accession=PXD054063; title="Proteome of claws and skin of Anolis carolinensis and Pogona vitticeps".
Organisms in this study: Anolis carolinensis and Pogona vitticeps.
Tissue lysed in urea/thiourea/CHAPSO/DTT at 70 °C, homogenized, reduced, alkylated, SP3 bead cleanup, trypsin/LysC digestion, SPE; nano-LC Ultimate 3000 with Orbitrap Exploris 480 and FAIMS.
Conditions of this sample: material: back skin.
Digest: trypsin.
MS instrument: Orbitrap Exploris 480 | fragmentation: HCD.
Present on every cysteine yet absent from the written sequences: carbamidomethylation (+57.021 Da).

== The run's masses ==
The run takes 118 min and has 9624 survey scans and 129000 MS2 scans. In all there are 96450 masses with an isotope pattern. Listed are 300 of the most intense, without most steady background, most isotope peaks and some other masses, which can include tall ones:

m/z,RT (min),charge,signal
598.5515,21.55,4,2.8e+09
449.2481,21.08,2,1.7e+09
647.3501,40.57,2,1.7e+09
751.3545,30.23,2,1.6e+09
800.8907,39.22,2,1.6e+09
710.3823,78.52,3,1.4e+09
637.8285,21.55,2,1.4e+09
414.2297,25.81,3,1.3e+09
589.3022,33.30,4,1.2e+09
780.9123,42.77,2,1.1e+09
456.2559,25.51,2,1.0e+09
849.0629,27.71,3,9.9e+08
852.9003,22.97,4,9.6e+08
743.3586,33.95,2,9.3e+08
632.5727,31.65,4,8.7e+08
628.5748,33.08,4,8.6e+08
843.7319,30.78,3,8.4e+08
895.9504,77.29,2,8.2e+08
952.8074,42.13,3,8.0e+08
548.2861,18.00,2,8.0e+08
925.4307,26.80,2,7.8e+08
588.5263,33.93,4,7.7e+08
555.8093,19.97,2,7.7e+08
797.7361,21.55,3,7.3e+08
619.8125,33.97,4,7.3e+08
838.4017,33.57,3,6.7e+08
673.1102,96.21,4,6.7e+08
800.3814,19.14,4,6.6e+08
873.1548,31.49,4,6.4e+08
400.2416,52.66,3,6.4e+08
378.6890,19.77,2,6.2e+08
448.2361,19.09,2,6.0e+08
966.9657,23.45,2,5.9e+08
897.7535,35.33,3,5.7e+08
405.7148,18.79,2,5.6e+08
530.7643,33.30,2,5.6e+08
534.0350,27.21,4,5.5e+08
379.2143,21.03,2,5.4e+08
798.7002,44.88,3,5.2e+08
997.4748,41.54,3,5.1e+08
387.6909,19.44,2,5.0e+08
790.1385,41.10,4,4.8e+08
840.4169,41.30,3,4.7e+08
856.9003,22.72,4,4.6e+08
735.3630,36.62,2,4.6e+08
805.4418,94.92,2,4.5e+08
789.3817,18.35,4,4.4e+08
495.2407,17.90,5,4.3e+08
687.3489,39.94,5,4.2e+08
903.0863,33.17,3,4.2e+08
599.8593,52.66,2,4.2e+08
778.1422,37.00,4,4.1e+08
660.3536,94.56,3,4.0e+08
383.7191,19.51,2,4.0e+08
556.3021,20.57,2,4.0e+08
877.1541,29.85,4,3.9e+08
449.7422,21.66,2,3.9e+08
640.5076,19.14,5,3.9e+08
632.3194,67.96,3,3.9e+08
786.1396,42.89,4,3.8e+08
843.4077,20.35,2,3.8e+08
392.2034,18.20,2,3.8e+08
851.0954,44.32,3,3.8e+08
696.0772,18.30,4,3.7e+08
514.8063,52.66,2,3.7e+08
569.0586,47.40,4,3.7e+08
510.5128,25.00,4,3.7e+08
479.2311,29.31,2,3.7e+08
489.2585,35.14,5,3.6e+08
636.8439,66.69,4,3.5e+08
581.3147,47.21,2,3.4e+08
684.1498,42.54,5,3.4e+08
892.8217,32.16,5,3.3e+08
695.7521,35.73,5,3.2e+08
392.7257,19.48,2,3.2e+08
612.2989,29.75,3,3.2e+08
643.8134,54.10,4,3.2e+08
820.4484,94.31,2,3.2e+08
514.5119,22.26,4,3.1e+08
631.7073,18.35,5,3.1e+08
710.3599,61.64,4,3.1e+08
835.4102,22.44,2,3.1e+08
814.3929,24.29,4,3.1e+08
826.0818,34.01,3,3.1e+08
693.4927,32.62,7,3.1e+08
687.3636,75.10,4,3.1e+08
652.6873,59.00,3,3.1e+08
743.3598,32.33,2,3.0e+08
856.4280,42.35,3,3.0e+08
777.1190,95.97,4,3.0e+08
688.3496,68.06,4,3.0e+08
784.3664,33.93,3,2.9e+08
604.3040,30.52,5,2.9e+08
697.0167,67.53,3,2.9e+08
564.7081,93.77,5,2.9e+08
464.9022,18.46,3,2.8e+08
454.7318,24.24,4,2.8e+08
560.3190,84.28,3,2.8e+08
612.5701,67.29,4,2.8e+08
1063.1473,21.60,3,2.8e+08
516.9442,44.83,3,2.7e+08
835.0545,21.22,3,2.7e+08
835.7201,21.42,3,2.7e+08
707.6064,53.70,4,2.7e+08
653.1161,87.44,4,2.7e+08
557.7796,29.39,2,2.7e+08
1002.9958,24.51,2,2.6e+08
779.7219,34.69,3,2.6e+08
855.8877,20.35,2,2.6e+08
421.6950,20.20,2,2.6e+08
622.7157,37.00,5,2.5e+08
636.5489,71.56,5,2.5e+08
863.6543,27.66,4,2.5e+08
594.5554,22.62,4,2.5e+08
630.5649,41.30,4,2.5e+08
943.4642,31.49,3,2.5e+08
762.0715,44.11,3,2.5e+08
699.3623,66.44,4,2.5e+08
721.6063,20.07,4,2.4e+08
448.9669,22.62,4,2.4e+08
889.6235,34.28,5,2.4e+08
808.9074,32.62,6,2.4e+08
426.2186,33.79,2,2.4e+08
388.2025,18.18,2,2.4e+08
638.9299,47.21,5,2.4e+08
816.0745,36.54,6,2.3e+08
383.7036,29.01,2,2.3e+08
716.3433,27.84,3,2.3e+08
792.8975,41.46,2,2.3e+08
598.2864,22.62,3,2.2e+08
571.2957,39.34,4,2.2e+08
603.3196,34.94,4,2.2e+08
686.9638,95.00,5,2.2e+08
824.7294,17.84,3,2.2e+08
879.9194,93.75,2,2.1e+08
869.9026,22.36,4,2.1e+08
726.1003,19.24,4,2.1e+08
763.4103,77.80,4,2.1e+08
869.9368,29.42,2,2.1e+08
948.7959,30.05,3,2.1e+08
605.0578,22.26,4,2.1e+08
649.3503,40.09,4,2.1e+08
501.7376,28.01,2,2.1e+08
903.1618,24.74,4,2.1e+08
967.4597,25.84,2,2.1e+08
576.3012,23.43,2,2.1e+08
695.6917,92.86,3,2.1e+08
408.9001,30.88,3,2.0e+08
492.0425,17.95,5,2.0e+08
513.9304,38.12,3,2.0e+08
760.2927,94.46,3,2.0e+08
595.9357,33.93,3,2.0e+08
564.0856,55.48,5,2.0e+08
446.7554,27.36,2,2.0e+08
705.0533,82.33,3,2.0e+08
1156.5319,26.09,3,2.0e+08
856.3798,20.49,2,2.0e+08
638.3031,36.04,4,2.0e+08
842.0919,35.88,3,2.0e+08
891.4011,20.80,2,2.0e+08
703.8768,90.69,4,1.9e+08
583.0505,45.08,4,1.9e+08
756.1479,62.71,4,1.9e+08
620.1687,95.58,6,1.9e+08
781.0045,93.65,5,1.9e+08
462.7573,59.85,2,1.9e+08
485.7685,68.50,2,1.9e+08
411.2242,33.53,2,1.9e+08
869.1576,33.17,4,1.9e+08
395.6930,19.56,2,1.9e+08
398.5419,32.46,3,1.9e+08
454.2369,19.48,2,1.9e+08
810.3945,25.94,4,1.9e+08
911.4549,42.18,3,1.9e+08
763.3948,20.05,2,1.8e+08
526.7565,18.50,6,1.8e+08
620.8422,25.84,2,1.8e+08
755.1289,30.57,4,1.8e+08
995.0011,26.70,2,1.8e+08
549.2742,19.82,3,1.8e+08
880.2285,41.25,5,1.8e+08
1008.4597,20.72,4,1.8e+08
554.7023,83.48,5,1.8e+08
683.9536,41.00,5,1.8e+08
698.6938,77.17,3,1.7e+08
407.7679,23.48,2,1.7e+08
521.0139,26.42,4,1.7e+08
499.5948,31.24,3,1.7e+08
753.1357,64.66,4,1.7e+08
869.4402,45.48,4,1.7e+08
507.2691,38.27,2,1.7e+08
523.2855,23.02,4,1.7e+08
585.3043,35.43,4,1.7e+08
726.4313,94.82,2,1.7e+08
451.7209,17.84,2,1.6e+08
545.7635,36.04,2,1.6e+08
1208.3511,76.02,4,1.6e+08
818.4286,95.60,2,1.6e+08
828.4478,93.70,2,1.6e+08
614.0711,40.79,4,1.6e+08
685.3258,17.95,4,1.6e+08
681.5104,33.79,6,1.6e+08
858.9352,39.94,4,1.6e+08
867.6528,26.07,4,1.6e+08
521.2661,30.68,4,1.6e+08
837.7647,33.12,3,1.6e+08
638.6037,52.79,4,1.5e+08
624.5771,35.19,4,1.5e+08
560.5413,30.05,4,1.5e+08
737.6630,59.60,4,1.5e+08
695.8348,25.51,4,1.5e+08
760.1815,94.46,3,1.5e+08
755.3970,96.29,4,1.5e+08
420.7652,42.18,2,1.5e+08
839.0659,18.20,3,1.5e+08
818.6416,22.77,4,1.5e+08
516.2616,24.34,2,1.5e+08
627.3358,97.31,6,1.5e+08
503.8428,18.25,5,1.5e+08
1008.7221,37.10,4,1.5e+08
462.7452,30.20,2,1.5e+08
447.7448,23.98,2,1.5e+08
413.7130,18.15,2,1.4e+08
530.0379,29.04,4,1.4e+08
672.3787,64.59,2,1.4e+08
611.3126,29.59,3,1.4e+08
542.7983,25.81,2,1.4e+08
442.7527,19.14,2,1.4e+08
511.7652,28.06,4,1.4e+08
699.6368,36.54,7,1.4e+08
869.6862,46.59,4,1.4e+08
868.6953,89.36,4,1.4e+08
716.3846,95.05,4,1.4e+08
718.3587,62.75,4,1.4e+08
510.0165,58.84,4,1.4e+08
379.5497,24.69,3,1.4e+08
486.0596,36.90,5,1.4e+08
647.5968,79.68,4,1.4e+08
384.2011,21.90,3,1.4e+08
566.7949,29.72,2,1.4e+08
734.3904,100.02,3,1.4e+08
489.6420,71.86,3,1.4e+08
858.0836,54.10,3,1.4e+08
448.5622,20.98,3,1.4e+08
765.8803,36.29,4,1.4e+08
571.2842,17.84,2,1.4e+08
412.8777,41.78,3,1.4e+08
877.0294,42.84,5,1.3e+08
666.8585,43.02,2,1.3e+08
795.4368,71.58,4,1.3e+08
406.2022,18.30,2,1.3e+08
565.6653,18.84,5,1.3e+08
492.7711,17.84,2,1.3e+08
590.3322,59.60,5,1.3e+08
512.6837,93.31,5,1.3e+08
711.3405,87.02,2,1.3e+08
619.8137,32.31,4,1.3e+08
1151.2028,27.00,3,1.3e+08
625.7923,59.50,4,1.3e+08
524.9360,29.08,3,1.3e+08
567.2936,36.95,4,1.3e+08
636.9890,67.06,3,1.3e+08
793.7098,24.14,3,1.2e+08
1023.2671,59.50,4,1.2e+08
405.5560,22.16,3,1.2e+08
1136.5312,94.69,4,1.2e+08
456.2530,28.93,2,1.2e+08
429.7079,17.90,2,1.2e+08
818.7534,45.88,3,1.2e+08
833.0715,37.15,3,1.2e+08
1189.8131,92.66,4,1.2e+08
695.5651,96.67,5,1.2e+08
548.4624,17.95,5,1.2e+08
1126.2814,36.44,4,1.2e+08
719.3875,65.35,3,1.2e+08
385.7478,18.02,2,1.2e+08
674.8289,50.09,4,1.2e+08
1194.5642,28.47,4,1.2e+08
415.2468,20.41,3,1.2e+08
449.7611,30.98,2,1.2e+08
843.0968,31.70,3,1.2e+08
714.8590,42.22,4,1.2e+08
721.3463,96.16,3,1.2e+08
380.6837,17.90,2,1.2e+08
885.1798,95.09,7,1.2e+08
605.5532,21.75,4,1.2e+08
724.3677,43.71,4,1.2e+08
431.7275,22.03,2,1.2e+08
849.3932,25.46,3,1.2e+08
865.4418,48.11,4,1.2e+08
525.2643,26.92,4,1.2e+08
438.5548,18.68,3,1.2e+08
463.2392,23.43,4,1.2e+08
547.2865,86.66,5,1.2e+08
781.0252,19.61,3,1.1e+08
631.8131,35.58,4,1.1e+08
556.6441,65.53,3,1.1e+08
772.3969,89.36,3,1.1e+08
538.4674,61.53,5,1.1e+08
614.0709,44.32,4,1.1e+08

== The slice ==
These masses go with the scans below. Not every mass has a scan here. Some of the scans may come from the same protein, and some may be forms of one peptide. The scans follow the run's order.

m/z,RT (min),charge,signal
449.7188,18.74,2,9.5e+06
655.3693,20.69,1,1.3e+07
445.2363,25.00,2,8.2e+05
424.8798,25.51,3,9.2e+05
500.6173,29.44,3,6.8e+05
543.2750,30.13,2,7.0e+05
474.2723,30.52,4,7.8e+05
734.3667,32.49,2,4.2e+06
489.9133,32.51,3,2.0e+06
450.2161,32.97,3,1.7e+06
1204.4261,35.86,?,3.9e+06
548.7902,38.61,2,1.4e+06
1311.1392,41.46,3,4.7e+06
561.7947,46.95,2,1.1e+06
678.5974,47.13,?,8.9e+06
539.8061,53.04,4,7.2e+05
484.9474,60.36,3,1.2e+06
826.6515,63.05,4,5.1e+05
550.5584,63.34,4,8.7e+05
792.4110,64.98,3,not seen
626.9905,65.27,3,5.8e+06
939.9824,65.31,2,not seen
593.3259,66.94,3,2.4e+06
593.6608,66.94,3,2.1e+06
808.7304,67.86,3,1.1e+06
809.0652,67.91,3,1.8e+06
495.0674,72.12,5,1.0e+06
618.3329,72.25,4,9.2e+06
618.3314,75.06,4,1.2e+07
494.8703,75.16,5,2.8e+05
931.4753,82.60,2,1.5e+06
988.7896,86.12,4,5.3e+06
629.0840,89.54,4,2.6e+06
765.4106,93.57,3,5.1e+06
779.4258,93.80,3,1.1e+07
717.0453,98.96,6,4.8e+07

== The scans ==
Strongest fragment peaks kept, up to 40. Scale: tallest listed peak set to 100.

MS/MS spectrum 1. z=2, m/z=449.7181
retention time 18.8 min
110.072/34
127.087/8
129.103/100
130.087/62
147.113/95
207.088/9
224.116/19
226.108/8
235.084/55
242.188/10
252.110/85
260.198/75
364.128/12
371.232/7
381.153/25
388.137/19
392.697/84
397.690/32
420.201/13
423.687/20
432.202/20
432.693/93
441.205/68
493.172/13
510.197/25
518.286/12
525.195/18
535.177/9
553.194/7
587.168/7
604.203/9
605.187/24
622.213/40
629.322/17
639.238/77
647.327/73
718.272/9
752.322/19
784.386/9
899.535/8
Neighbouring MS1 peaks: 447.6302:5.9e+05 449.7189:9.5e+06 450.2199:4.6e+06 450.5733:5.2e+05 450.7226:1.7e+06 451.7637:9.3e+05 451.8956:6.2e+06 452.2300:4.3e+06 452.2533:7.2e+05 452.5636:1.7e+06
Annotation: {"147.113": "y1", "260.198": "y2", "518.286": "y4", "647.327": "y5", "784.386": "y6", "392.697": "y6^2", "252.110": "b2", "381.153": "b3", "510.197": "b4", "639.238": "b5", "752.322": "b6", "129.103": "y1-H2O", "130.087": "y1-NH3", "242.188": "y2-H2O", "371.232": "y3-H2O", "629.322": "y5-H2O", "235.084": "b2-NH3", "364.128": "b3-NH3", "493.172": "b4-NH3", "622.213": "b5-NH3", "224.116": "a2", "441.205": "prec-NH3^2", "388.137": "EEE internal", "525.195": "HEEE internal", "110.072": "immonium H"}
Proposed peptides:
1. NHEEELK (almost certain)

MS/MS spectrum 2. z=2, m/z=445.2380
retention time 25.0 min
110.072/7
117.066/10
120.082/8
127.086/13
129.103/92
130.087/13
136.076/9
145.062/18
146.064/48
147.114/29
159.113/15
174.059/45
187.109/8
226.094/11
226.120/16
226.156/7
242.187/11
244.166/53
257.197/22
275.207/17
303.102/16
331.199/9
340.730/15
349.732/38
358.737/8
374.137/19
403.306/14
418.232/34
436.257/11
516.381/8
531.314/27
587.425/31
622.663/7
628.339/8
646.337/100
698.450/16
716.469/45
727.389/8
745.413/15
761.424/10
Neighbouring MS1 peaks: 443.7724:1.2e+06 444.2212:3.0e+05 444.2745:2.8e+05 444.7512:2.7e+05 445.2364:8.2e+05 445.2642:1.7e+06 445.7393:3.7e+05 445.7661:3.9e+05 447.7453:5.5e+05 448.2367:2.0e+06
Annotation: {"147.114": "y1", "244.166": "y2", "331.199": "y3", "418.232": "y4", "531.314": "y5", "646.337": "y6", "745.413": "y7", "145.062": "b2", "129.103": "y1-H2O", "130.087": "y1-NH3", "226.156": "y2-H2O", "628.339": "y6-H2O", "226.120": "b3-H2O", "117.066": "a2"}
Proposed peptides:
1. GSVDISSPK (almost certain)

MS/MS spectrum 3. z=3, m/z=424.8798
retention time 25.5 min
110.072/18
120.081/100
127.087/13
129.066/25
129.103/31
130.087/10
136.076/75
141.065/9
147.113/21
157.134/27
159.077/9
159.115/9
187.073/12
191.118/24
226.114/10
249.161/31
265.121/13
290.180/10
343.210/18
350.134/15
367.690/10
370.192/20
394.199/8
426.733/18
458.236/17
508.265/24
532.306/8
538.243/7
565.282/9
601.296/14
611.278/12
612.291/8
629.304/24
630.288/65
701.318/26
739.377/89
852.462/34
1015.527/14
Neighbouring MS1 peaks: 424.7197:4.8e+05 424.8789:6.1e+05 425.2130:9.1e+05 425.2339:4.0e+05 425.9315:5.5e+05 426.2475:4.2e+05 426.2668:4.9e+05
Annotation: {"147.113": "y1", "739.377": "y6", "370.192": "y6^2", "852.462": "y7", "426.733": "y7^2", "1015.527": "y8", "508.265": "y8^2", "601.296": "y10^2", "129.066": "b2", "129.103": "y1-H2O", "130.087": "y1-NH3", "350.134": "GEY internal", "136.076": "immonium Y"}
Proposed peptides:
1. AGEYIYERGSK (almost certain)

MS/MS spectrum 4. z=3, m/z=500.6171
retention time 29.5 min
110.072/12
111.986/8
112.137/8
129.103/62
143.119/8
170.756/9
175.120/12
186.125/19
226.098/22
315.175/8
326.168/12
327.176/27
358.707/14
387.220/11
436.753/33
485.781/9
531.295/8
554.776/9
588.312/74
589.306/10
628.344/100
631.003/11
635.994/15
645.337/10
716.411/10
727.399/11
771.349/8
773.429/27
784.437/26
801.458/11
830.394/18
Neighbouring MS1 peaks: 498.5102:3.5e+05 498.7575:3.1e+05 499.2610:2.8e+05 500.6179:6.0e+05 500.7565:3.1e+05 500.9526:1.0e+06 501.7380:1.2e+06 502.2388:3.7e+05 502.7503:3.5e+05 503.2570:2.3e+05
Annotation: {"175.120": "y1", "531.295": "y4", "588.312": "y5", "716.411": "y6", "358.707": "y6^2", "773.429": "y7", "387.220": "y7^2", "436.753": "y8^2", "186.125": "b3^2", "628.344": "b6", "784.437": "b8"}
Proposed peptides:
1. TRLAADVGKGLNER (almost certain)

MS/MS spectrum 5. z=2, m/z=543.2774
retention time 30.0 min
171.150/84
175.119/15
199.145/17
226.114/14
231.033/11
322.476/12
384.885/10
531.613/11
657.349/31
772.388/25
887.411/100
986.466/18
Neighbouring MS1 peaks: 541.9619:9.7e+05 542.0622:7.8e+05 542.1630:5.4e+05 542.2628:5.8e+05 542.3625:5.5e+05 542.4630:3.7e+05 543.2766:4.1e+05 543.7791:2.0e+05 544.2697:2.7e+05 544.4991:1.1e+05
Annotation: {"175.119": "y1", "657.349": "y5", "772.388": "y6", "887.411": "y7", "986.466": "y8", "199.145": "b2", "171.150": "a2"}
Proposed peptides:
1. VVDDLTMHR (almost certain)

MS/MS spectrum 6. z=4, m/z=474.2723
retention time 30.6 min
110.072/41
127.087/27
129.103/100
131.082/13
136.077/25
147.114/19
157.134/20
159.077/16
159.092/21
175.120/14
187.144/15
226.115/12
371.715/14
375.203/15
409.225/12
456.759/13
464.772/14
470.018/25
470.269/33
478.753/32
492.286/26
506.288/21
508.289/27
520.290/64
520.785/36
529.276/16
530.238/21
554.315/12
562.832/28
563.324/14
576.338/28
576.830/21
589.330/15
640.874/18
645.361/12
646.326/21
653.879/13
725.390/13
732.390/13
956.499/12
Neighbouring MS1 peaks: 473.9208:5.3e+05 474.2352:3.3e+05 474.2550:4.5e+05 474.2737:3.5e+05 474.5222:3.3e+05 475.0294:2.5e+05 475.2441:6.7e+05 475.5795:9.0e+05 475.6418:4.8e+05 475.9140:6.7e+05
Annotation: none made
Proposed peptides: unassigned

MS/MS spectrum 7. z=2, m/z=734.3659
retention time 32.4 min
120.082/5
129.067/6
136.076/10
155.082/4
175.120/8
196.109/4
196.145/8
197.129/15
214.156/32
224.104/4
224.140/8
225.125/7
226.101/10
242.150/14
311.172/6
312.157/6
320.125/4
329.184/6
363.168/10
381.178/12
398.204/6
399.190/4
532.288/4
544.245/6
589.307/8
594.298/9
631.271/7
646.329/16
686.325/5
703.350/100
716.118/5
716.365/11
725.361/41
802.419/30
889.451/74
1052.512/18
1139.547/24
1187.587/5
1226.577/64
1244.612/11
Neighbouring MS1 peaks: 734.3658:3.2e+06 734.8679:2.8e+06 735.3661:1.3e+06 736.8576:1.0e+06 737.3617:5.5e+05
Annotation: {"175.120": "y1", "532.288": "y6", "589.307": "y7", "646.329": "y8", "703.350": "y9", "802.419": "y10", "889.451": "y11", "1052.512": "y12", "1139.547": "y13", "1226.577": "y14", "242.150": "b2", "329.184": "b3", "686.325": "y9-NH3", "224.140": "b2-H2O", "225.125": "b2-NH3", "311.172": "b3-H2O", "312.157": "b3-NH3", "398.204": "b4-H2O", "399.190": "b4-NH3", "214.156": "a2", "725.361": "prec-H2O^2", "136.076": "immonium Y"}
Proposed peptides:
1. QLSSYSVGGGGGGSVR (almost certain)

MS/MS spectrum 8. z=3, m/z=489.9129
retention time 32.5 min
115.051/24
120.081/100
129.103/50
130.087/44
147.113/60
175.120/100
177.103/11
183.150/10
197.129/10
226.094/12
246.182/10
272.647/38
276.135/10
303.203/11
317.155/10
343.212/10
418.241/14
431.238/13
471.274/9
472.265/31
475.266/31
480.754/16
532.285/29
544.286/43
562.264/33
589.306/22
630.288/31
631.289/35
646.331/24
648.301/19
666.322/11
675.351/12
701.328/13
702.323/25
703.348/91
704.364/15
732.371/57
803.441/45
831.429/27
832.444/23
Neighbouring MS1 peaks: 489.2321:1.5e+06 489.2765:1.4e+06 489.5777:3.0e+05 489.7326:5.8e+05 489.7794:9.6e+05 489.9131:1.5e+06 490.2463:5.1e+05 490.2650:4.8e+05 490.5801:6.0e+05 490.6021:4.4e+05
The same neutral mass as scan 7, at another charge and at about the same time. The peaks in common include scan 7's y1, y6, y7, y8 and y9.
Annotation: {"175.120": "y1", "418.241": "y4", "475.266": "y5", "532.285": "y6", "589.306": "y7", "646.331": "y8", "703.348": "y9", "666.322": "b6", "343.212": "y3-H2O", "648.301": "b6-H2O"}
Proposed peptides:
1. QLSSYSVGGGGGGSVR (almost certain)

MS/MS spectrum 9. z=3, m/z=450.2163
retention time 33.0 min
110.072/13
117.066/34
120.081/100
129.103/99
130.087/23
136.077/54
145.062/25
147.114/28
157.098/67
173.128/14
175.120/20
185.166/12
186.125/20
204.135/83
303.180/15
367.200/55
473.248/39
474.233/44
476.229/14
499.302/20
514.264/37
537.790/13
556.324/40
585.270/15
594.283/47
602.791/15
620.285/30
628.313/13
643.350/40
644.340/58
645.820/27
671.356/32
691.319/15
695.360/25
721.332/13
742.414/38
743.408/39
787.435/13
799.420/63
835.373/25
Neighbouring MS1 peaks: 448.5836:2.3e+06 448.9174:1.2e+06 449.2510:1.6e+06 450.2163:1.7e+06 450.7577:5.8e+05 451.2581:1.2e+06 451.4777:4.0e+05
Annotation: {"147.114": "y1", "204.135": "y2", "367.200": "y3", "514.264": "y4", "628.313": "y5", "602.791": "y10^2", "145.062": "b2", "620.285": "b6", "721.332": "b7", "835.373": "b8", "129.103": "y1-H2O", "130.087": "y1-NH3", "186.125": "y2-H2O", "594.283": "y10-NH3^2", "117.066": "a2", "476.229": "FRGD internal", "120.081": "immonium F", "136.077": "immonium Y"}
Proposed peptides:
1. GSFRGDTNFYGK (almost certain)

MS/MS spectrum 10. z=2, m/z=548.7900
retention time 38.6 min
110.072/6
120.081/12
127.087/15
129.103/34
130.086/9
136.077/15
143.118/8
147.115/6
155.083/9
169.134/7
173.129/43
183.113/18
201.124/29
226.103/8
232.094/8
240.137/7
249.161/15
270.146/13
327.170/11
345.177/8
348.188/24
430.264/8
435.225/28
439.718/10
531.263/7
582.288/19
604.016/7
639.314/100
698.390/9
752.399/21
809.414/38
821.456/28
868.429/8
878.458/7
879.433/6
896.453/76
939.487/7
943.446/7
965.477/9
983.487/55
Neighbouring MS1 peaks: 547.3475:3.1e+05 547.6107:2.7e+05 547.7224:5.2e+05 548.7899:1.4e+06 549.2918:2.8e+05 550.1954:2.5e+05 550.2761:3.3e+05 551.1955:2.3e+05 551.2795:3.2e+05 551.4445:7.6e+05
Annotation: {"147.115": "y1", "348.188": "y4", "435.225": "y5", "582.288": "y6", "639.314": "y7", "752.399": "y8", "809.414": "y9", "896.453": "y10", "983.487": "y11", "201.124": "b2", "345.177": "b4", "129.103": "y1-H2O", "130.086": "y1-NH3", "878.458": "y10-H2O", "879.433": "y10-NH3", "439.718": "y10-H2O^2", "965.477": "y11-H2O", "183.113": "b2-H2O", "270.146": "b3-H2O", "327.170": "b4-H2O", "173.129": "a2", "232.094": "SSG internal", "120.081": "immonium F"}
Proposed peptides:
1. LSSGLGFSGGSK (almost certain)

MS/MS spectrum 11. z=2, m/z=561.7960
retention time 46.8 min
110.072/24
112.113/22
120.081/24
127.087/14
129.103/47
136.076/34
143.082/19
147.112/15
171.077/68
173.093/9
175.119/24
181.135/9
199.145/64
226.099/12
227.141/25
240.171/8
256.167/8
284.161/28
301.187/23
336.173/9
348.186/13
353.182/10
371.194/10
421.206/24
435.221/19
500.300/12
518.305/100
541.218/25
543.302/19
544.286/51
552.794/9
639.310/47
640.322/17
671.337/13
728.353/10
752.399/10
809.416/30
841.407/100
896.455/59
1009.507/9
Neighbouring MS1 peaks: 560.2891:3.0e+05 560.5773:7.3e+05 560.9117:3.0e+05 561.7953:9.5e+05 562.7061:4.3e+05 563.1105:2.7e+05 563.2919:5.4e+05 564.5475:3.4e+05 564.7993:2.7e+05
Relative to scan 10, the neutral mass is about 26.01 Da heavier. Shared peaks include scan 10's y1, y4, y5, y7, y8, y9 and y10. Shifted by that mass: scan 10's b2 to 227.141, b4 to 371.194.
Annotation: {"147.112": "y1", "348.186": "y4", "435.221": "y5", "639.310": "y7", "752.399": "y8", "809.416": "y9", "896.455": "y10", "227.141": "b2", "371.194": "b4", "129.103": "y1-H2O", "353.182": "b4-H2O", "112.113": "a1", "199.145": "a2", "552.794": "prec-H2O^2", "120.081": "immonium F"}
Proposed peptides:
1. [Delta:H(2)C(2)]-LSSGLGFSGGSK (more likely than not)

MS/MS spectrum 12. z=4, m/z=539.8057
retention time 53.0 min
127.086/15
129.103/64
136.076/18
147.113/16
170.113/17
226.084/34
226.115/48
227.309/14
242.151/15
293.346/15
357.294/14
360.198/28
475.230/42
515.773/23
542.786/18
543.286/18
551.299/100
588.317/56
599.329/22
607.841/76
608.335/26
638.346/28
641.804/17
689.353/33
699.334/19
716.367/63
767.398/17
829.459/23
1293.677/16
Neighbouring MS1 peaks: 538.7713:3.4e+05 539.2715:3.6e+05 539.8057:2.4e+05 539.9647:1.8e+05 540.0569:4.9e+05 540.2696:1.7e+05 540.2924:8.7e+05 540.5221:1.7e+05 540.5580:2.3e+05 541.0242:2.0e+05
Annotation: {"360.198": "y3", "475.230": "y4", "588.317": "y5", "716.367": "y6", "829.459": "y7", "127.086": "b3^3", "515.773": "b9^2", "551.299": "b10^2", "607.841": "b11^2", "699.334": "y6-NH3", "542.786": "b10-NH3^2", "599.329": "b11-NH3^2", "242.151": "LQ internal", "543.286": "b10-NH3^2+i"}
Proposed peptides:
1. IHKHTVENAAIILQIDNAR (almost certain)

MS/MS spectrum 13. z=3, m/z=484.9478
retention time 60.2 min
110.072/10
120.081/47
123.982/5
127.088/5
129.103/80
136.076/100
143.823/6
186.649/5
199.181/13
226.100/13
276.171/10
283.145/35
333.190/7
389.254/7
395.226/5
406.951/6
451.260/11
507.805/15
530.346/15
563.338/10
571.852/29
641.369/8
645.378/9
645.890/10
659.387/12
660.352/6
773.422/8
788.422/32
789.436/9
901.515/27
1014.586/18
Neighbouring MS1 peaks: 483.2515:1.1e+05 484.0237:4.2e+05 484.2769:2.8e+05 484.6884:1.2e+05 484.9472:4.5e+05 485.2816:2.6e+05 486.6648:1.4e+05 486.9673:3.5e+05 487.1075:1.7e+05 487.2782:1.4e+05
Annotation: {"530.346": "y4", "659.387": "y5", "788.422": "y6", "901.515": "y7", "451.260": "y7^2", "1014.586": "y8", "507.805": "y8^2", "571.852": "y9^2", "645.378": "y10^2", "129.103": "y1-H2O", "641.369": "y5-H2O", "563.338": "y9-NH3^2", "283.145": "a2", "276.171": "FK internal", "389.254": "FKI internal", "120.081": "immonium F", "136.076": "immonium Y"}
Proposed peptides:
1. YFKIIEELRNK (almost certain)

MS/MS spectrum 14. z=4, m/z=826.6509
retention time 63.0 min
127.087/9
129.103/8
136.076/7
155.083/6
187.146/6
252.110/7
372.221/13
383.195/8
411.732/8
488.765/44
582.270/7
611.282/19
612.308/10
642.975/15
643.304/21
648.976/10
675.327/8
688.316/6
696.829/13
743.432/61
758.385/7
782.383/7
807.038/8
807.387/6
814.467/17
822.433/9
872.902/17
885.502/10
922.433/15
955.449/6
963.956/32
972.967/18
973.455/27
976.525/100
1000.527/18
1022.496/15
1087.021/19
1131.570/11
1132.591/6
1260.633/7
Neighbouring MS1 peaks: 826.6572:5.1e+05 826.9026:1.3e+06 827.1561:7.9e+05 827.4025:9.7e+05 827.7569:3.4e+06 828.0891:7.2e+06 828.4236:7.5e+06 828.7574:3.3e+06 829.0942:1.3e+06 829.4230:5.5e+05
Annotation: {"743.432": "y7", "372.221": "y7^2", "814.467": "y8", "885.502": "y9", "1000.527": "y10", "1131.570": "y11", "1260.633": "y12", "252.110": "b2", "872.902": "b16^2", "582.270": "b16^3", "922.433": "b17^2", "972.967": "b18^2", "648.976": "b18^3", "1022.496": "b19^2", "1087.021": "b20^2", "807.038": "b22^3", "129.103": "y1-H2O", "963.956": "b18-H2O^2", "127.087": "PG-CO internal", "155.083": "PG internal", "383.195": "PGID internal"}
Proposed peptides:
1. NHEEELKSFRGASSGDVTVEMDAAPGIDLTK (highly likely)

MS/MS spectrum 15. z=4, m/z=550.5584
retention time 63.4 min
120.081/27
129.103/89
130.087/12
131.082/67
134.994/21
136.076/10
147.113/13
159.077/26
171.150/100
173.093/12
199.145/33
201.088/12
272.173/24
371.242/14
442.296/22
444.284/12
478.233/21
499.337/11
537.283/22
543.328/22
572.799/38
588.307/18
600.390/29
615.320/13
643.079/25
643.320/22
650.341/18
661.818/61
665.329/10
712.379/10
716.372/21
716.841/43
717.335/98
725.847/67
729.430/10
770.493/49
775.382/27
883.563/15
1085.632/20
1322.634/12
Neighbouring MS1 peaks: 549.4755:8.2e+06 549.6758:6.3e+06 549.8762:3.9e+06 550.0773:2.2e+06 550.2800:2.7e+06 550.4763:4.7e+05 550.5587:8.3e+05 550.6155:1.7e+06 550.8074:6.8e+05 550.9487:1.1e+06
Annotation: {"588.307": "y5", "716.372": "y6", "537.283": "b9^2", "572.799": "b10^2", "712.379": "y13-NH3^2", "643.320": "b5-NH3"}
Proposed peptides:
1. IHK[Carbamyl]HTVENAAIILQIDNAR (less likely)
2. [Carbamyl]-IHKHTVENAAIILQIDNAR (less likely)
The doubt is over which residue is modified.

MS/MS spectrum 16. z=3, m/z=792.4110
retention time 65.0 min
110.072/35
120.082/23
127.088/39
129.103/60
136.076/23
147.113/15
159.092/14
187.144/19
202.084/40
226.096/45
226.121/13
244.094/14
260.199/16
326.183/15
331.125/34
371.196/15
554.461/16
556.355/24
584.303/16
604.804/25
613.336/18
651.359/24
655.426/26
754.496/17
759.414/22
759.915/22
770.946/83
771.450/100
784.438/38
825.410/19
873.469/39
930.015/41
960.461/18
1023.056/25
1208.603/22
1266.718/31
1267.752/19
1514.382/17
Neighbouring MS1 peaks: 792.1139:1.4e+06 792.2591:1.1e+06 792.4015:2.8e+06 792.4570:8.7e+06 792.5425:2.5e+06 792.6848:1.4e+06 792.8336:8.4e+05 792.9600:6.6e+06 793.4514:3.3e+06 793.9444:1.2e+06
Annotation: {"147.113": "y1", "556.355": "y5", "655.426": "y6", "754.496": "y7", "1266.718": "y12", "759.414": "y14^2", "873.469": "y16^2", "930.015": "y17^2", "1023.056": "y18^2", "202.084": "b2", "331.125": "b3", "129.103": "y1-H2O", "110.072": "immonium H", "159.092": "immonium W", "759.915": "y14^2+i"}
Proposed peptides:
1. SNEWIDIHNPATNEVVGRVPK (almost certain)

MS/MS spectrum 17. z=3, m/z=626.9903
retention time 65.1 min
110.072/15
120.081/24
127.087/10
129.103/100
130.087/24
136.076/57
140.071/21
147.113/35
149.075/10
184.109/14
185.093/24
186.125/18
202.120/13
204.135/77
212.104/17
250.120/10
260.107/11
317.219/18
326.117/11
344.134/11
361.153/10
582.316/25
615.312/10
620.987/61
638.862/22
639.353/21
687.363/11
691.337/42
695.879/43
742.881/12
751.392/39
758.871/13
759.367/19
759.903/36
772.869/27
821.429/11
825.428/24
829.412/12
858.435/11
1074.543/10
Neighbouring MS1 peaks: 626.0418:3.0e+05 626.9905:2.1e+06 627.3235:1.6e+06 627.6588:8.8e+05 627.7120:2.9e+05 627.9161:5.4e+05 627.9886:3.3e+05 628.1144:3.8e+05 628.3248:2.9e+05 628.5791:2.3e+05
Annotation: {"147.113": "y1", "204.135": "y2", "317.219": "y3", "582.316": "y10^2", "638.862": "y11^2", "695.879": "y12^2", "759.903": "y13^2", "825.428": "y14^2", "361.153": "b3", "129.103": "y1-H2O", "130.087": "y1-NH3", "186.125": "y2-H2O", "687.363": "y12-NH3^2", "751.392": "y13-NH3^2", "212.104": "b2-H2O", "344.134": "b3-NH3", "691.337": "b12-H2O^2", "772.869": "b13-H2O^2", "829.412": "b14-H2O^2", "202.120": "a2", "620.987": "prec-H2O^3", "260.107": "MQ internal", "136.076": "immonium Y"}
Proposed peptides:
1. QTMQNLNDRLANYLGK (almost certain)

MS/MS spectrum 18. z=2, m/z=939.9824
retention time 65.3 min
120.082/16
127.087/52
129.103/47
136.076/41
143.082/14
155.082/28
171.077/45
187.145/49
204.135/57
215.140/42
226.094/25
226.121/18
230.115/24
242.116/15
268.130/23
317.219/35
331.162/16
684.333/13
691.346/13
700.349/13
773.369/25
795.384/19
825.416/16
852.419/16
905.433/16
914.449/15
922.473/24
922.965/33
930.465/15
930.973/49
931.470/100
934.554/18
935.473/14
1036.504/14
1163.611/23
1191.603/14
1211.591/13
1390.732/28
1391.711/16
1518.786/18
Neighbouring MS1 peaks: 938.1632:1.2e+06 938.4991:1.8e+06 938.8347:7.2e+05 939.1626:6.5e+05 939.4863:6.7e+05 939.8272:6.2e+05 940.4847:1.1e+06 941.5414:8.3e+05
The same neutral mass as scan 17, in a different charge state and at about the same time. Shared peaks include that scan's y2, y3 and y14^2.
Annotation: {"204.135": "y2", "317.219": "y3", "934.554": "y8", "1163.611": "y10", "1390.732": "y12", "1518.786": "y13", "825.416": "y14^2", "230.115": "b2", "700.349": "b12^2", "129.103": "y1-H2O", "691.346": "b12-H2O^2", "773.369": "b13-NH3^2", "930.973": "prec-H2O^2", "931.470": "prec-NH3^2", "136.076": "immonium Y"}
Proposed peptides:
1. QTMQNLNDRLANYLGK (almost certain)

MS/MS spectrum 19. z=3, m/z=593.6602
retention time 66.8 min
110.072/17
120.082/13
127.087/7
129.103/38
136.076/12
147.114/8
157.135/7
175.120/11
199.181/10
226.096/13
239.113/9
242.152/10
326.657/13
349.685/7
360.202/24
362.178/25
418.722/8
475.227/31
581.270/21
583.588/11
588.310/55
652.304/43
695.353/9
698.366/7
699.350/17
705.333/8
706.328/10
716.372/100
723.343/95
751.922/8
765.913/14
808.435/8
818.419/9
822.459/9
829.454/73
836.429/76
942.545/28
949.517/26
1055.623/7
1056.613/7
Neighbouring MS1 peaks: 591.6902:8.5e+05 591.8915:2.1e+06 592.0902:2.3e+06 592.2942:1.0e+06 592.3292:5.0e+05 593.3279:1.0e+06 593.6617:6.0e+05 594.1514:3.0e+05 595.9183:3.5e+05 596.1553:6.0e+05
Annotation: {"175.120": "y1", "360.202": "y3", "475.227": "y4", "588.310": "y5", "716.372": "y6", "829.454": "y7", "942.545": "y8", "1055.623": "y9", "239.113": "b2", "581.270": "b5", "652.304": "b6", "326.657": "b6^2", "723.343": "b7", "362.178": "b7^2", "836.429": "b8", "418.722": "b8^2", "949.517": "b9", "698.366": "y6-H2O", "699.350": "y6-NH3", "349.685": "y6-H2O^2", "705.333": "b7-H2O", "706.328": "b7-NH3", "818.419": "b8-H2O", "695.353": "a7", "808.435": "a8", "242.152": "LQ internal", "110.072": "immonium H"}
Proposed peptides:
1. HTVENAAIILQIDNAR with an M+1 precursor (almost certain)

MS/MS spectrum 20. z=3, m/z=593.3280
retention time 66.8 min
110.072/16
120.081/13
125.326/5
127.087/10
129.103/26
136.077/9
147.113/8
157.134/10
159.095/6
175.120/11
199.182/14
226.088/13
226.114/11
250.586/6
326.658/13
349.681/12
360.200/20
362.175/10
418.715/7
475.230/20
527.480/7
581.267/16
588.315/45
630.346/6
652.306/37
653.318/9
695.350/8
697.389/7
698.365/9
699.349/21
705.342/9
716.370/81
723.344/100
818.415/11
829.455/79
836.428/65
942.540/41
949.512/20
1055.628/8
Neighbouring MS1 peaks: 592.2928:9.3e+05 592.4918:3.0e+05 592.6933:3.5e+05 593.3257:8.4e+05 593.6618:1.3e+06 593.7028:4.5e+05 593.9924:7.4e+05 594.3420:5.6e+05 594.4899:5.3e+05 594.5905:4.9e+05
Relative to scan 12, this peptide measures about 378.23 Da lighter. Recurring here: that scan's y3, y4, y5, y6 and y7. Shifted by that mass, divided by the ion's charge: that scan's b9^2 to 326.658 (b6^2 here), b10^2 to 362.175 (b7^2 here), b11^2 to 418.715 (b8^2 here).
Annotation: {"175.120": "y1", "360.200": "y3", "475.230": "y4", "588.315": "y5", "716.370": "y6", "829.455": "y7", "942.540": "y8", "1055.628": "y9", "581.267": "b5", "652.306": "b6", "326.658": "b6^2", "723.344": "b7", "362.175": "b7^2", "836.428": "b8", "418.715": "b8^2", "949.512": "b9", "698.365": "y6-H2O", "699.349": "y6-NH3", "349.681": "y6-H2O^2", "818.415": "b8-H2O", "695.350": "a7", "110.072": "immonium H"}
Proposed peptides:
1. HTVENAAIILQIDNAR (almost certain)

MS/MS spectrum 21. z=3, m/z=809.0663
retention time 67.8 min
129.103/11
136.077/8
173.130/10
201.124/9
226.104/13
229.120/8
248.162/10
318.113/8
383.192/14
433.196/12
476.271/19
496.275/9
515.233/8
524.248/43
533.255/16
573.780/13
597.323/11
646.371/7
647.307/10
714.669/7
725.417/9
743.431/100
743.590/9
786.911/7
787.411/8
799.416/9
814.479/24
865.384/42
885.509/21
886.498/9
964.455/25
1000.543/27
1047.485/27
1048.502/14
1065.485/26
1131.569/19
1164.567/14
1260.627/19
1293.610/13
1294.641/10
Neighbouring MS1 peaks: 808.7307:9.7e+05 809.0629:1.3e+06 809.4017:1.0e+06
Annotation: {"248.162": "y2", "476.271": "y4", "646.371": "y6", "743.431": "y7", "814.479": "y8", "885.509": "y9", "1000.543": "y10", "1131.569": "y11", "1260.627": "y12", "865.384": "b9", "433.196": "b9^2", "964.455": "b10", "1065.485": "b11", "533.255": "b11^2", "1164.567": "b12", "1293.610": "b13", "647.307": "b13^2", "129.103": "y1-H2O", "725.417": "y7-H2O", "1047.485": "b11-H2O", "524.248": "b11-H2O^2", "573.780": "b12-H2O^2", "173.130": "VT-CO internal", "201.124": "VT internal", "229.120": "VE internal", "318.113": "MDA internal", "383.192": "PGID internal", "496.275": "PGIDL internal", "597.323": "PGIDLT internal"}
Proposed peptides:
1. SFRGASSGDVTVEMDAAPGIDLTK with an M+1 precursor (almost certain)

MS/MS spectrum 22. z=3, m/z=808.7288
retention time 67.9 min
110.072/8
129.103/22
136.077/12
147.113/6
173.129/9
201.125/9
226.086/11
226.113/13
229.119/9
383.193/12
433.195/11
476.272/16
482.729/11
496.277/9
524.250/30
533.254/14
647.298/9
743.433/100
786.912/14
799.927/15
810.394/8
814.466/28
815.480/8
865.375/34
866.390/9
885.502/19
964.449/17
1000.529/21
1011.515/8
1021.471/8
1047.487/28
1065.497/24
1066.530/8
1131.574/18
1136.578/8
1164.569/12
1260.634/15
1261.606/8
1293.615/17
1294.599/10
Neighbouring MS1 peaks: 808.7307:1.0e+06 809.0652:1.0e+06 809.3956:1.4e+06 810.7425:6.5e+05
Against scan 14, the neutral mass is about 879.41 Da lighter. Recurring here: scan 14's y7, y8, y9, y10, y11 and y12. Moved by the same mass, divided by the ion's charge: scan 14's b16^2 to 433.195 (b9^2 here), b17^2 to 482.729 (b10^2 here), b18^2 to 533.254 (b11^2 here).
Annotation: {"147.113": "y1", "476.272": "y4", "743.433": "y7", "814.466": "y8", "885.502": "y9", "1000.529": "y10", "1131.574": "y11", "1260.634": "y12", "865.375": "b9", "433.195": "b9^2", "964.449": "b10", "482.729": "b10^2", "1065.497": "b11", "533.254": "b11^2", "1164.569": "b12", "1293.615": "b13", "647.298": "b13^2", "129.103": "y1-H2O", "1047.487": "b11-H2O", "524.250": "b11-H2O^2", "1136.578": "a12", "173.129": "VT-CO internal", "201.125": "VT internal", "229.119": "VE internal", "383.193": "PGID internal", "496.277": "PGIDL internal"}
Proposed peptides:
1. SFRGASSGDVTVEMDAAPGIDLTK (highly likely)

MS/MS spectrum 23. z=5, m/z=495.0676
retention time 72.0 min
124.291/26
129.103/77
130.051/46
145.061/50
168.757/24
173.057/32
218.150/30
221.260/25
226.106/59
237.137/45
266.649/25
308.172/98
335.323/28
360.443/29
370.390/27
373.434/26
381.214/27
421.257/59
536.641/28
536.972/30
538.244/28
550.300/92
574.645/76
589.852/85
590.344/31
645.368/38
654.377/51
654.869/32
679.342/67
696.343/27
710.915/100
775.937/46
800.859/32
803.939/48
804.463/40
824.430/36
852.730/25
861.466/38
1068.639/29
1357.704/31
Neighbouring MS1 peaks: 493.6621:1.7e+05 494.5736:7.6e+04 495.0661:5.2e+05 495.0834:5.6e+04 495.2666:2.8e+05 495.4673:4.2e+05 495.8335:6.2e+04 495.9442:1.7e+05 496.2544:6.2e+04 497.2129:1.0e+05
Annotation: {"218.150": "y2", "381.214": "y3", "696.343": "y5", "824.430": "y6", "589.852": "y9^2", "654.377": "y10^2", "710.915": "y11^2", "861.466": "y14^2", "574.645": "y14^3", "237.137": "b2", "308.172": "b3", "421.257": "b4", "550.300": "b5", "679.342": "b6", "129.103": "y1-H2O", "645.368": "y10-H2O^2", "266.649": "b5-H2O^2", "145.061": "N[Deamidated]G-CO internal", "173.057": "N[Deamidated]G internal"}
Proposed peptides:
1. VHALEEAN[Deamidated]GELELKIKEWYAK (about even)
2. VHALEEANGELELKIKEWYAK with an M+1 precursor (less likely)
The 1 Da shift has two readings: isotope or deamidation.

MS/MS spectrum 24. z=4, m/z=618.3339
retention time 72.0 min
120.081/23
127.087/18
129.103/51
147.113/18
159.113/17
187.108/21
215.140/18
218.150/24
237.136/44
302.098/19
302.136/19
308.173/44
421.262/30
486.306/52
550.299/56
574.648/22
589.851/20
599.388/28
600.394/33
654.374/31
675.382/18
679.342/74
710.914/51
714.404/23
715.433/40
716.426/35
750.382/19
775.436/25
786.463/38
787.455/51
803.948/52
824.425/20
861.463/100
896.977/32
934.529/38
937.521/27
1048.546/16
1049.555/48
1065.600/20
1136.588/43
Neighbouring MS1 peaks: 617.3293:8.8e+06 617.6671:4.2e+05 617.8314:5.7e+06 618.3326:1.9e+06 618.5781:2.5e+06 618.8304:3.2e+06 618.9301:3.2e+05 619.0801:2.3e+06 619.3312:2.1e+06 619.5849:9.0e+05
Annotation: {"147.113": "y1", "218.150": "y2", "824.425": "y6", "937.521": "y7", "1065.600": "y8", "589.851": "y9^2", "654.374": "y10^2", "710.914": "y11^2", "775.436": "y12^2", "803.948": "y13^2", "237.136": "b2", "308.173": "b3", "421.262": "b4", "550.299": "b5", "679.342": "b6", "750.382": "b7", "129.103": "y1-H2O"}
Proposed peptides:
1. VHALEEANGELELKIKEWYAK (almost certain)

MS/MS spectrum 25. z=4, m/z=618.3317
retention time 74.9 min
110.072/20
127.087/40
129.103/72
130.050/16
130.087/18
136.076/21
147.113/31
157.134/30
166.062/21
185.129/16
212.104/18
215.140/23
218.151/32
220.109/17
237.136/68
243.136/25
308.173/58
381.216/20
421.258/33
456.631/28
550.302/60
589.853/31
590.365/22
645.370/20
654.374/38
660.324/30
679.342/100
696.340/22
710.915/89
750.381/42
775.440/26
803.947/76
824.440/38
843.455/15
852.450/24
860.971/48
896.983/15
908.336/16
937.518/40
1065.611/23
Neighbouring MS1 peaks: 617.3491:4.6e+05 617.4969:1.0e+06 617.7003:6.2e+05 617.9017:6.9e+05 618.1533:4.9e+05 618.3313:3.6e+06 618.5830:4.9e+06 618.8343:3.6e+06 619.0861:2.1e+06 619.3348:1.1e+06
Same precursor as scan 24, but 3 min later. Recurring here: scan 24's y6, y7, y8, y9^2, y10^2, y11^2, y12^2 and y13^2.
Annotation: {"147.113": "y1", "218.151": "y2", "381.216": "y3", "696.340": "y5", "824.440": "y6", "937.518": "y7", "1065.611": "y8", "589.853": "y9^2", "654.374": "y10^2", "710.915": "y11^2", "775.440": "y12^2", "803.947": "y13^2", "860.971": "y14^2", "237.136": "b2", "308.173": "b3", "421.258": "b4", "550.302": "b5", "679.342": "b6", "750.381": "b7", "129.103": "y1-H2O", "130.087": "y1-NH3", "645.370": "y10-H2O^2", "852.450": "y14-NH3^2", "157.134": "AL-CO internal", "185.129": "AL internal", "215.140": "LE-CO internal", "243.136": "LE internal", "110.072": "immonium H", "136.076": "immonium Y"}
Proposed peptides:
1. VHALEEANGELELKIKEWYAK (almost certain)

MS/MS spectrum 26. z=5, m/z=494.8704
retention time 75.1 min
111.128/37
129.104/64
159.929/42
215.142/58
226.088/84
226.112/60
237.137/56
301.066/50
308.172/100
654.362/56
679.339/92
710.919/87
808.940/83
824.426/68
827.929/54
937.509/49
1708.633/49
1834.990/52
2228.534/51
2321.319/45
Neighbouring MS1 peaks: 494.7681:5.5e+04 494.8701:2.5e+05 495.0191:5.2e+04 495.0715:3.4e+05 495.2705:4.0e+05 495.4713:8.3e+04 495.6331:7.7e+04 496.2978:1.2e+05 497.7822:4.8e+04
Same neutral mass as scan 24, at another charge, but 3 min later. Recurring here: that scan's b2, b3, b6, y6, y7, y10^2 and y11^2.
Annotation: {"824.426": "y6", "937.509": "y7", "654.362": "y10^2", "710.919": "y11^2", "237.137": "b2", "308.172": "b3", "679.339": "b6"}
Proposed peptides:
1. VHALEEANGELELKIKEWYAK (highly likely)

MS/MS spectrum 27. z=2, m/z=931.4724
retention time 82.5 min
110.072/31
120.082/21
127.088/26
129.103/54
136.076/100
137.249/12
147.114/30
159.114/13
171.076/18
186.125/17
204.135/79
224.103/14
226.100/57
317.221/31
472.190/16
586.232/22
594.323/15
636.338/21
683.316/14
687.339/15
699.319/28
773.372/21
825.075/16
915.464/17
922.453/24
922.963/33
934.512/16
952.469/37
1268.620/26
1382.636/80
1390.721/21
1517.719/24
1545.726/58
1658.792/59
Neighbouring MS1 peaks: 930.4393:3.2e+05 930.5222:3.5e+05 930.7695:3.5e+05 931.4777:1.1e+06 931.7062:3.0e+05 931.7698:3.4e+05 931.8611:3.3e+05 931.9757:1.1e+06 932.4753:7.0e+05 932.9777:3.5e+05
Compared with scan 17, the neutral mass is about 17.02 Da lighter. Shared peaks include scan 17's y1, y2 and y3.
Annotation: {"147.114": "y1", "204.135": "y2", "317.221": "y3", "594.323": "y5", "1390.721": "y12", "472.190": "b4", "586.232": "b5", "699.319": "b6", "1268.620": "b11", "1382.636": "b12", "1545.726": "b13", "773.372": "b13^2", "1658.792": "b14", "129.103": "y1-H2O", "186.125": "y2-H2O", "683.316": "b12-NH3^2", "1517.719": "a13", "922.453": "prec-H2O^2", "922.963": "prec-NH3^2", "136.076": "immonium Y"}
Proposed peptides:
1. [Gln->pyro-Glu]-QTMQNLNDRLANYLGK (almost certain)

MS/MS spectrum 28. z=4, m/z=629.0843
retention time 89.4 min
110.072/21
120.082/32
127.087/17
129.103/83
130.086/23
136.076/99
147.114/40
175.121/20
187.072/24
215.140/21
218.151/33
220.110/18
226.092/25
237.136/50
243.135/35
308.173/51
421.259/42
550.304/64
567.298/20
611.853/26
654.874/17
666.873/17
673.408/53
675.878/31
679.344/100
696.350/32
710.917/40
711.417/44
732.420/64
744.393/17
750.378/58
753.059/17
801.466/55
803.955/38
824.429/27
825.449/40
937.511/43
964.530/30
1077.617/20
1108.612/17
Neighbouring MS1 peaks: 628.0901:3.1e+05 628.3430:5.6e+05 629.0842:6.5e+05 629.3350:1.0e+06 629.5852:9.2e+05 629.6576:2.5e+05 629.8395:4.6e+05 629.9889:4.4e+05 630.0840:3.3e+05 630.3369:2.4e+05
Compared with scan 26, this peptide measures about 42.99 Da heavier. Recurring here: that scan's b2, b3, b6, y6 and y7. Shifted by that mass, divided by the ion's charge: that scan's y11^2 to 732.420.
Annotation: {"147.114": "y1", "218.151": "y2", "567.298": "y4", "824.429": "y6", "937.511": "y7", "1108.612": "y8", "675.878": "y10^2", "732.420": "y11^2", "825.449": "y13^2", "237.136": "b2", "308.173": "b3", "421.259": "b4", "550.304": "b5", "679.344": "b6", "750.378": "b7", "129.103": "y1-H2O", "130.086": "y1-NH3", "666.873": "y10-H2O^2", "187.072": "GE internal", "215.140": "LE-CO internal", "243.135": "LE internal", "110.072": "immonium H", "136.076": "immonium Y"}
Proposed peptides:
1. VHALEEANGELELK[Carbamyl]IKEWYAK (highly likely)

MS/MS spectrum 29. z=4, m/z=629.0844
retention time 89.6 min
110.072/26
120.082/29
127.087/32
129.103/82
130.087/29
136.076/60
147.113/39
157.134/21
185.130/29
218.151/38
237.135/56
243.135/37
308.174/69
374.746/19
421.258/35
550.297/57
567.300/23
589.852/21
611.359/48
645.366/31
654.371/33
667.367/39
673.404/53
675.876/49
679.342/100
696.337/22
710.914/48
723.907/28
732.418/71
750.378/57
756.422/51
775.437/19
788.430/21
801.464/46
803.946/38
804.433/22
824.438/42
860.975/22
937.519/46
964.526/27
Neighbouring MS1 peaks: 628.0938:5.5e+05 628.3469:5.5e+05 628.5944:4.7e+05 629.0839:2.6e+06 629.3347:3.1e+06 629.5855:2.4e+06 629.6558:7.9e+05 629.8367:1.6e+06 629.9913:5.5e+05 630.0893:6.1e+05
The same neutral mass and time as scan 28, whose b6, b7, y2, y4, y6, y7, y10^2 and y11^2 are here too. So this is probably the same peptide, though this scan can't settle it alone.
Annotation: none made
Proposed peptides: no confident match

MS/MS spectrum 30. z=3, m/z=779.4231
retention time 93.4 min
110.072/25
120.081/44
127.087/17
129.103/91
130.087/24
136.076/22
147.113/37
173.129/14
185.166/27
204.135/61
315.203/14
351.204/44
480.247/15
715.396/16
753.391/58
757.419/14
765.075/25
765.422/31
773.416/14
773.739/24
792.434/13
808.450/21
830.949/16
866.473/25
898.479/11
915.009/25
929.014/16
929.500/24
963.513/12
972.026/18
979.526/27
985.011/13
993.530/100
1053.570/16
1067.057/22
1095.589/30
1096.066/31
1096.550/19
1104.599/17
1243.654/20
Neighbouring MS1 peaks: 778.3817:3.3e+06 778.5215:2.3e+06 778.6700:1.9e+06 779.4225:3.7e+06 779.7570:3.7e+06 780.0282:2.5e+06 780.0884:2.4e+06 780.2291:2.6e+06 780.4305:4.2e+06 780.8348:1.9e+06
Annotation: {"147.113": "y1", "204.135": "y2", "898.479": "y15^2", "1067.057": "b18^2", "1095.589": "b19^2", "129.103": "y1-H2O", "130.087": "y1-NH3", "1096.066": "y19-NH3^2", "773.416": "prec-H2O^3", "773.739": "prec-NH3^3", "120.081": "immonium F", "136.076": "immonium Y"}
Proposed peptides:
1. KPSLDPTQFRNFQPISYLGK (less likely)

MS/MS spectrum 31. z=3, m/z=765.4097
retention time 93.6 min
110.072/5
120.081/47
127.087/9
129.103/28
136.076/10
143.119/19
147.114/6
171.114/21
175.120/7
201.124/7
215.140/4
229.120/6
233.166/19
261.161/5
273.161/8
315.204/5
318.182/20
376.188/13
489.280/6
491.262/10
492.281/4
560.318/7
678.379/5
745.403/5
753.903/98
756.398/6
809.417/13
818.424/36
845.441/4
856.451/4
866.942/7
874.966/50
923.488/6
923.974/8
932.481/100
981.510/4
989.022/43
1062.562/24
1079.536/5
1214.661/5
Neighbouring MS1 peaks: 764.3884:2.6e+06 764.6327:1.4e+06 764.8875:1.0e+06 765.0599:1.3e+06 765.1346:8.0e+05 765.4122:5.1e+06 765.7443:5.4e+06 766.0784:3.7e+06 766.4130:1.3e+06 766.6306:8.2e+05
Annotation: {"175.120": "y1", "981.510": "y8", "491.262": "y8^2", "753.903": "y13^2", "818.424": "y14^2", "874.966": "y15^2", "932.481": "y16^2", "989.022": "y17^2", "1062.562": "y18^2", "171.114": "b2", "318.182": "b3", "809.417": "y14-H2O^2", "923.974": "y16-NH3^2", "143.119": "a2", "201.124": "TV internal", "229.120": "ID internal", "233.166": "FI-CO internal", "261.161": "FI internal", "376.188": "FID internal", "120.081": "immonium F", "136.076": "immonium Y"}
Proposed peptides:
1. AVFIDLEPTVIDEVRTGTYR (highly likely)

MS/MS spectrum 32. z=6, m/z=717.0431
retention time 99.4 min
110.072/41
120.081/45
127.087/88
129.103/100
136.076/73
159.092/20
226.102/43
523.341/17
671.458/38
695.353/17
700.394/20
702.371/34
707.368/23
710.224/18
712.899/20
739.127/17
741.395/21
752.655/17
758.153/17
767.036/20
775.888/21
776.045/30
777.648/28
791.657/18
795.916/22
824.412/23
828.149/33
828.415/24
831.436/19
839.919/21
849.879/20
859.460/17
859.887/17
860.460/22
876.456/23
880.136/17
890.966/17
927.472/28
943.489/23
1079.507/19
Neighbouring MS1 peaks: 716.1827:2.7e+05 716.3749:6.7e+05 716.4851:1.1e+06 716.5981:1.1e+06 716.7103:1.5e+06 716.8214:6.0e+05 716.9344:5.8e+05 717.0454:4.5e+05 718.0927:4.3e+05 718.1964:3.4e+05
Annotation: none made
Proposed peptides: not identified

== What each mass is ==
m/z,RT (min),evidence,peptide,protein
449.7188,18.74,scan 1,NHEEELK,IF rod domain-containing protein (A0ABM5GM12)
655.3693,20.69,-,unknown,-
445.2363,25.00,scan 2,GSVDISSPK,AHNAK nucleoprotein (A0A803THA1)
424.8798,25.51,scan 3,AGEYIYERGSK,ALDH6A1
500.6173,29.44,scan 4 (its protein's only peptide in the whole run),TRLAADVGKGLNER,SLC25A4 (rests on one peptide)
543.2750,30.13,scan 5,VVDDLTMHR,IF rod domain-containing protein (A0ABM5GM12)
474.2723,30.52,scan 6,unknown,-
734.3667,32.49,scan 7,QLSSYSVGGGGGGSVR,IF rod domain-containing protein (A0ABM5GM12)
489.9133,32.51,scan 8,QLSSYSVGGGGGGSVR,IF rod domain-containing protein (A0ABM5GM12)
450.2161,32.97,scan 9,GSFRGDTNFYGK,ALDH6A1
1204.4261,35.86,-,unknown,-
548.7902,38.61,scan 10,LSSGLGFSGGSK,IF rod domain-containing protein (A0ABM5GM12)
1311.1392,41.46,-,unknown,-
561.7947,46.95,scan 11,[Delta:H(2)C(2)]-LSSGLGFSGGSK (uncertain),"IF rod domain-containing protein (A0ABM5GM12), if the peptide is right"
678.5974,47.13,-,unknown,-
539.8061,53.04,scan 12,IHKHTVENAAIILQIDNAR,IF rod domain-containing protein (A0ABM5GM12)
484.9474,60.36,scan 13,YFKIIEELRNK,IF rod domain-containing protein (A0ABM5GM12)
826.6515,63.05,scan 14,NHEEELKSFRGASSGDVTVEMDAAPGIDLTK,IF rod domain-containing protein (A0ABM5GM12)
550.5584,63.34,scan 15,IHK[Carbamyl]HTVENAAIILQIDNAR (only a guess),"IF rod domain-containing protein (A0ABM5GM12), if the peptide is right"
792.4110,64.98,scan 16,SNEWIDIHNPATNEVVGRVPK,ALDH6A1
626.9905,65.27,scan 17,QTMQNLNDRLANYLGK,IF rod domain-containing protein (A0ABM5GM12)
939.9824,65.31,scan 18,QTMQNLNDRLANYLGK,IF rod domain-containing protein (A0ABM5GM12)
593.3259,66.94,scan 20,HTVENAAIILQIDNAR,IF rod domain-containing protein (A0ABM5GM12)
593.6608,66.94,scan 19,HTVENAAIILQIDNAR with an M+1 precursor,IF rod domain-containing protein (A0ABM5GM12)
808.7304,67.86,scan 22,SFRGASSGDVTVEMDAAPGIDLTK,IF rod domain-containing protein (A0ABM5GM12)
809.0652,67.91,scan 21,SFRGASSGDVTVEMDAAPGIDLTK with an M+1 precursor,IF rod domain-containing protein (A0ABM5GM12)
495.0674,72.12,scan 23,VHALEEAN[Deamidated]GELELKIKEWYAK (uncertain),IF rod domain-containing protein (A0ABM5GM12)
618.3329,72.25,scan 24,VHALEEANGELELKIKEWYAK,IF rod domain-containing protein (A0ABM5GM12)
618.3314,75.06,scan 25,VHALEEANGELELKIKEWYAK,IF rod domain-containing protein (A0ABM5GM12)
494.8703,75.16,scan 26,VHALEEANGELELKIKEWYAK,IF rod domain-containing protein (A0ABM5GM12)
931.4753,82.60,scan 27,[Gln->pyro-Glu]-QTMQNLNDRLANYLGK,IF rod domain-containing protein (A0ABM5GM12)
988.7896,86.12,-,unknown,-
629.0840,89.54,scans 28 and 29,VHALEEANGELELK[Carbamyl]IKEWYAK,IF rod domain-containing protein (A0ABM5GM12)
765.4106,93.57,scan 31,AVFIDLEPTVIDEVRTGTYR,Tubulin alpha chain (A0ABM5FNT6)
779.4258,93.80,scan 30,KPSLDPTQFRNFQPISYLGK (only a guess),-
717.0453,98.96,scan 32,unknown,-

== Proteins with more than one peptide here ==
- Scans 1, 5, 7, 8, 10, 12, 13, 14, 17, 18, 19, 20, 21, 22, 23, 24, 25, 26, 27 and 28: 11 peptides of IF rod domain-containing protein (LOC110074871, A0ABM5GM12). These scans cover residues 494-521, 617-653, 666-695, 725-733 and 753-783 of its 982 residues. Scans 11 and 15 may belong here too.
- Scans 3, 9 and 16: 3 peptides of methylmalonate-semialdehyde dehydrogenase (CoA acylating) (ALDH6A1, A0A6J0UXF8). These scans cover residues 55-75, 267-277 and 491-502 of its 537 residues.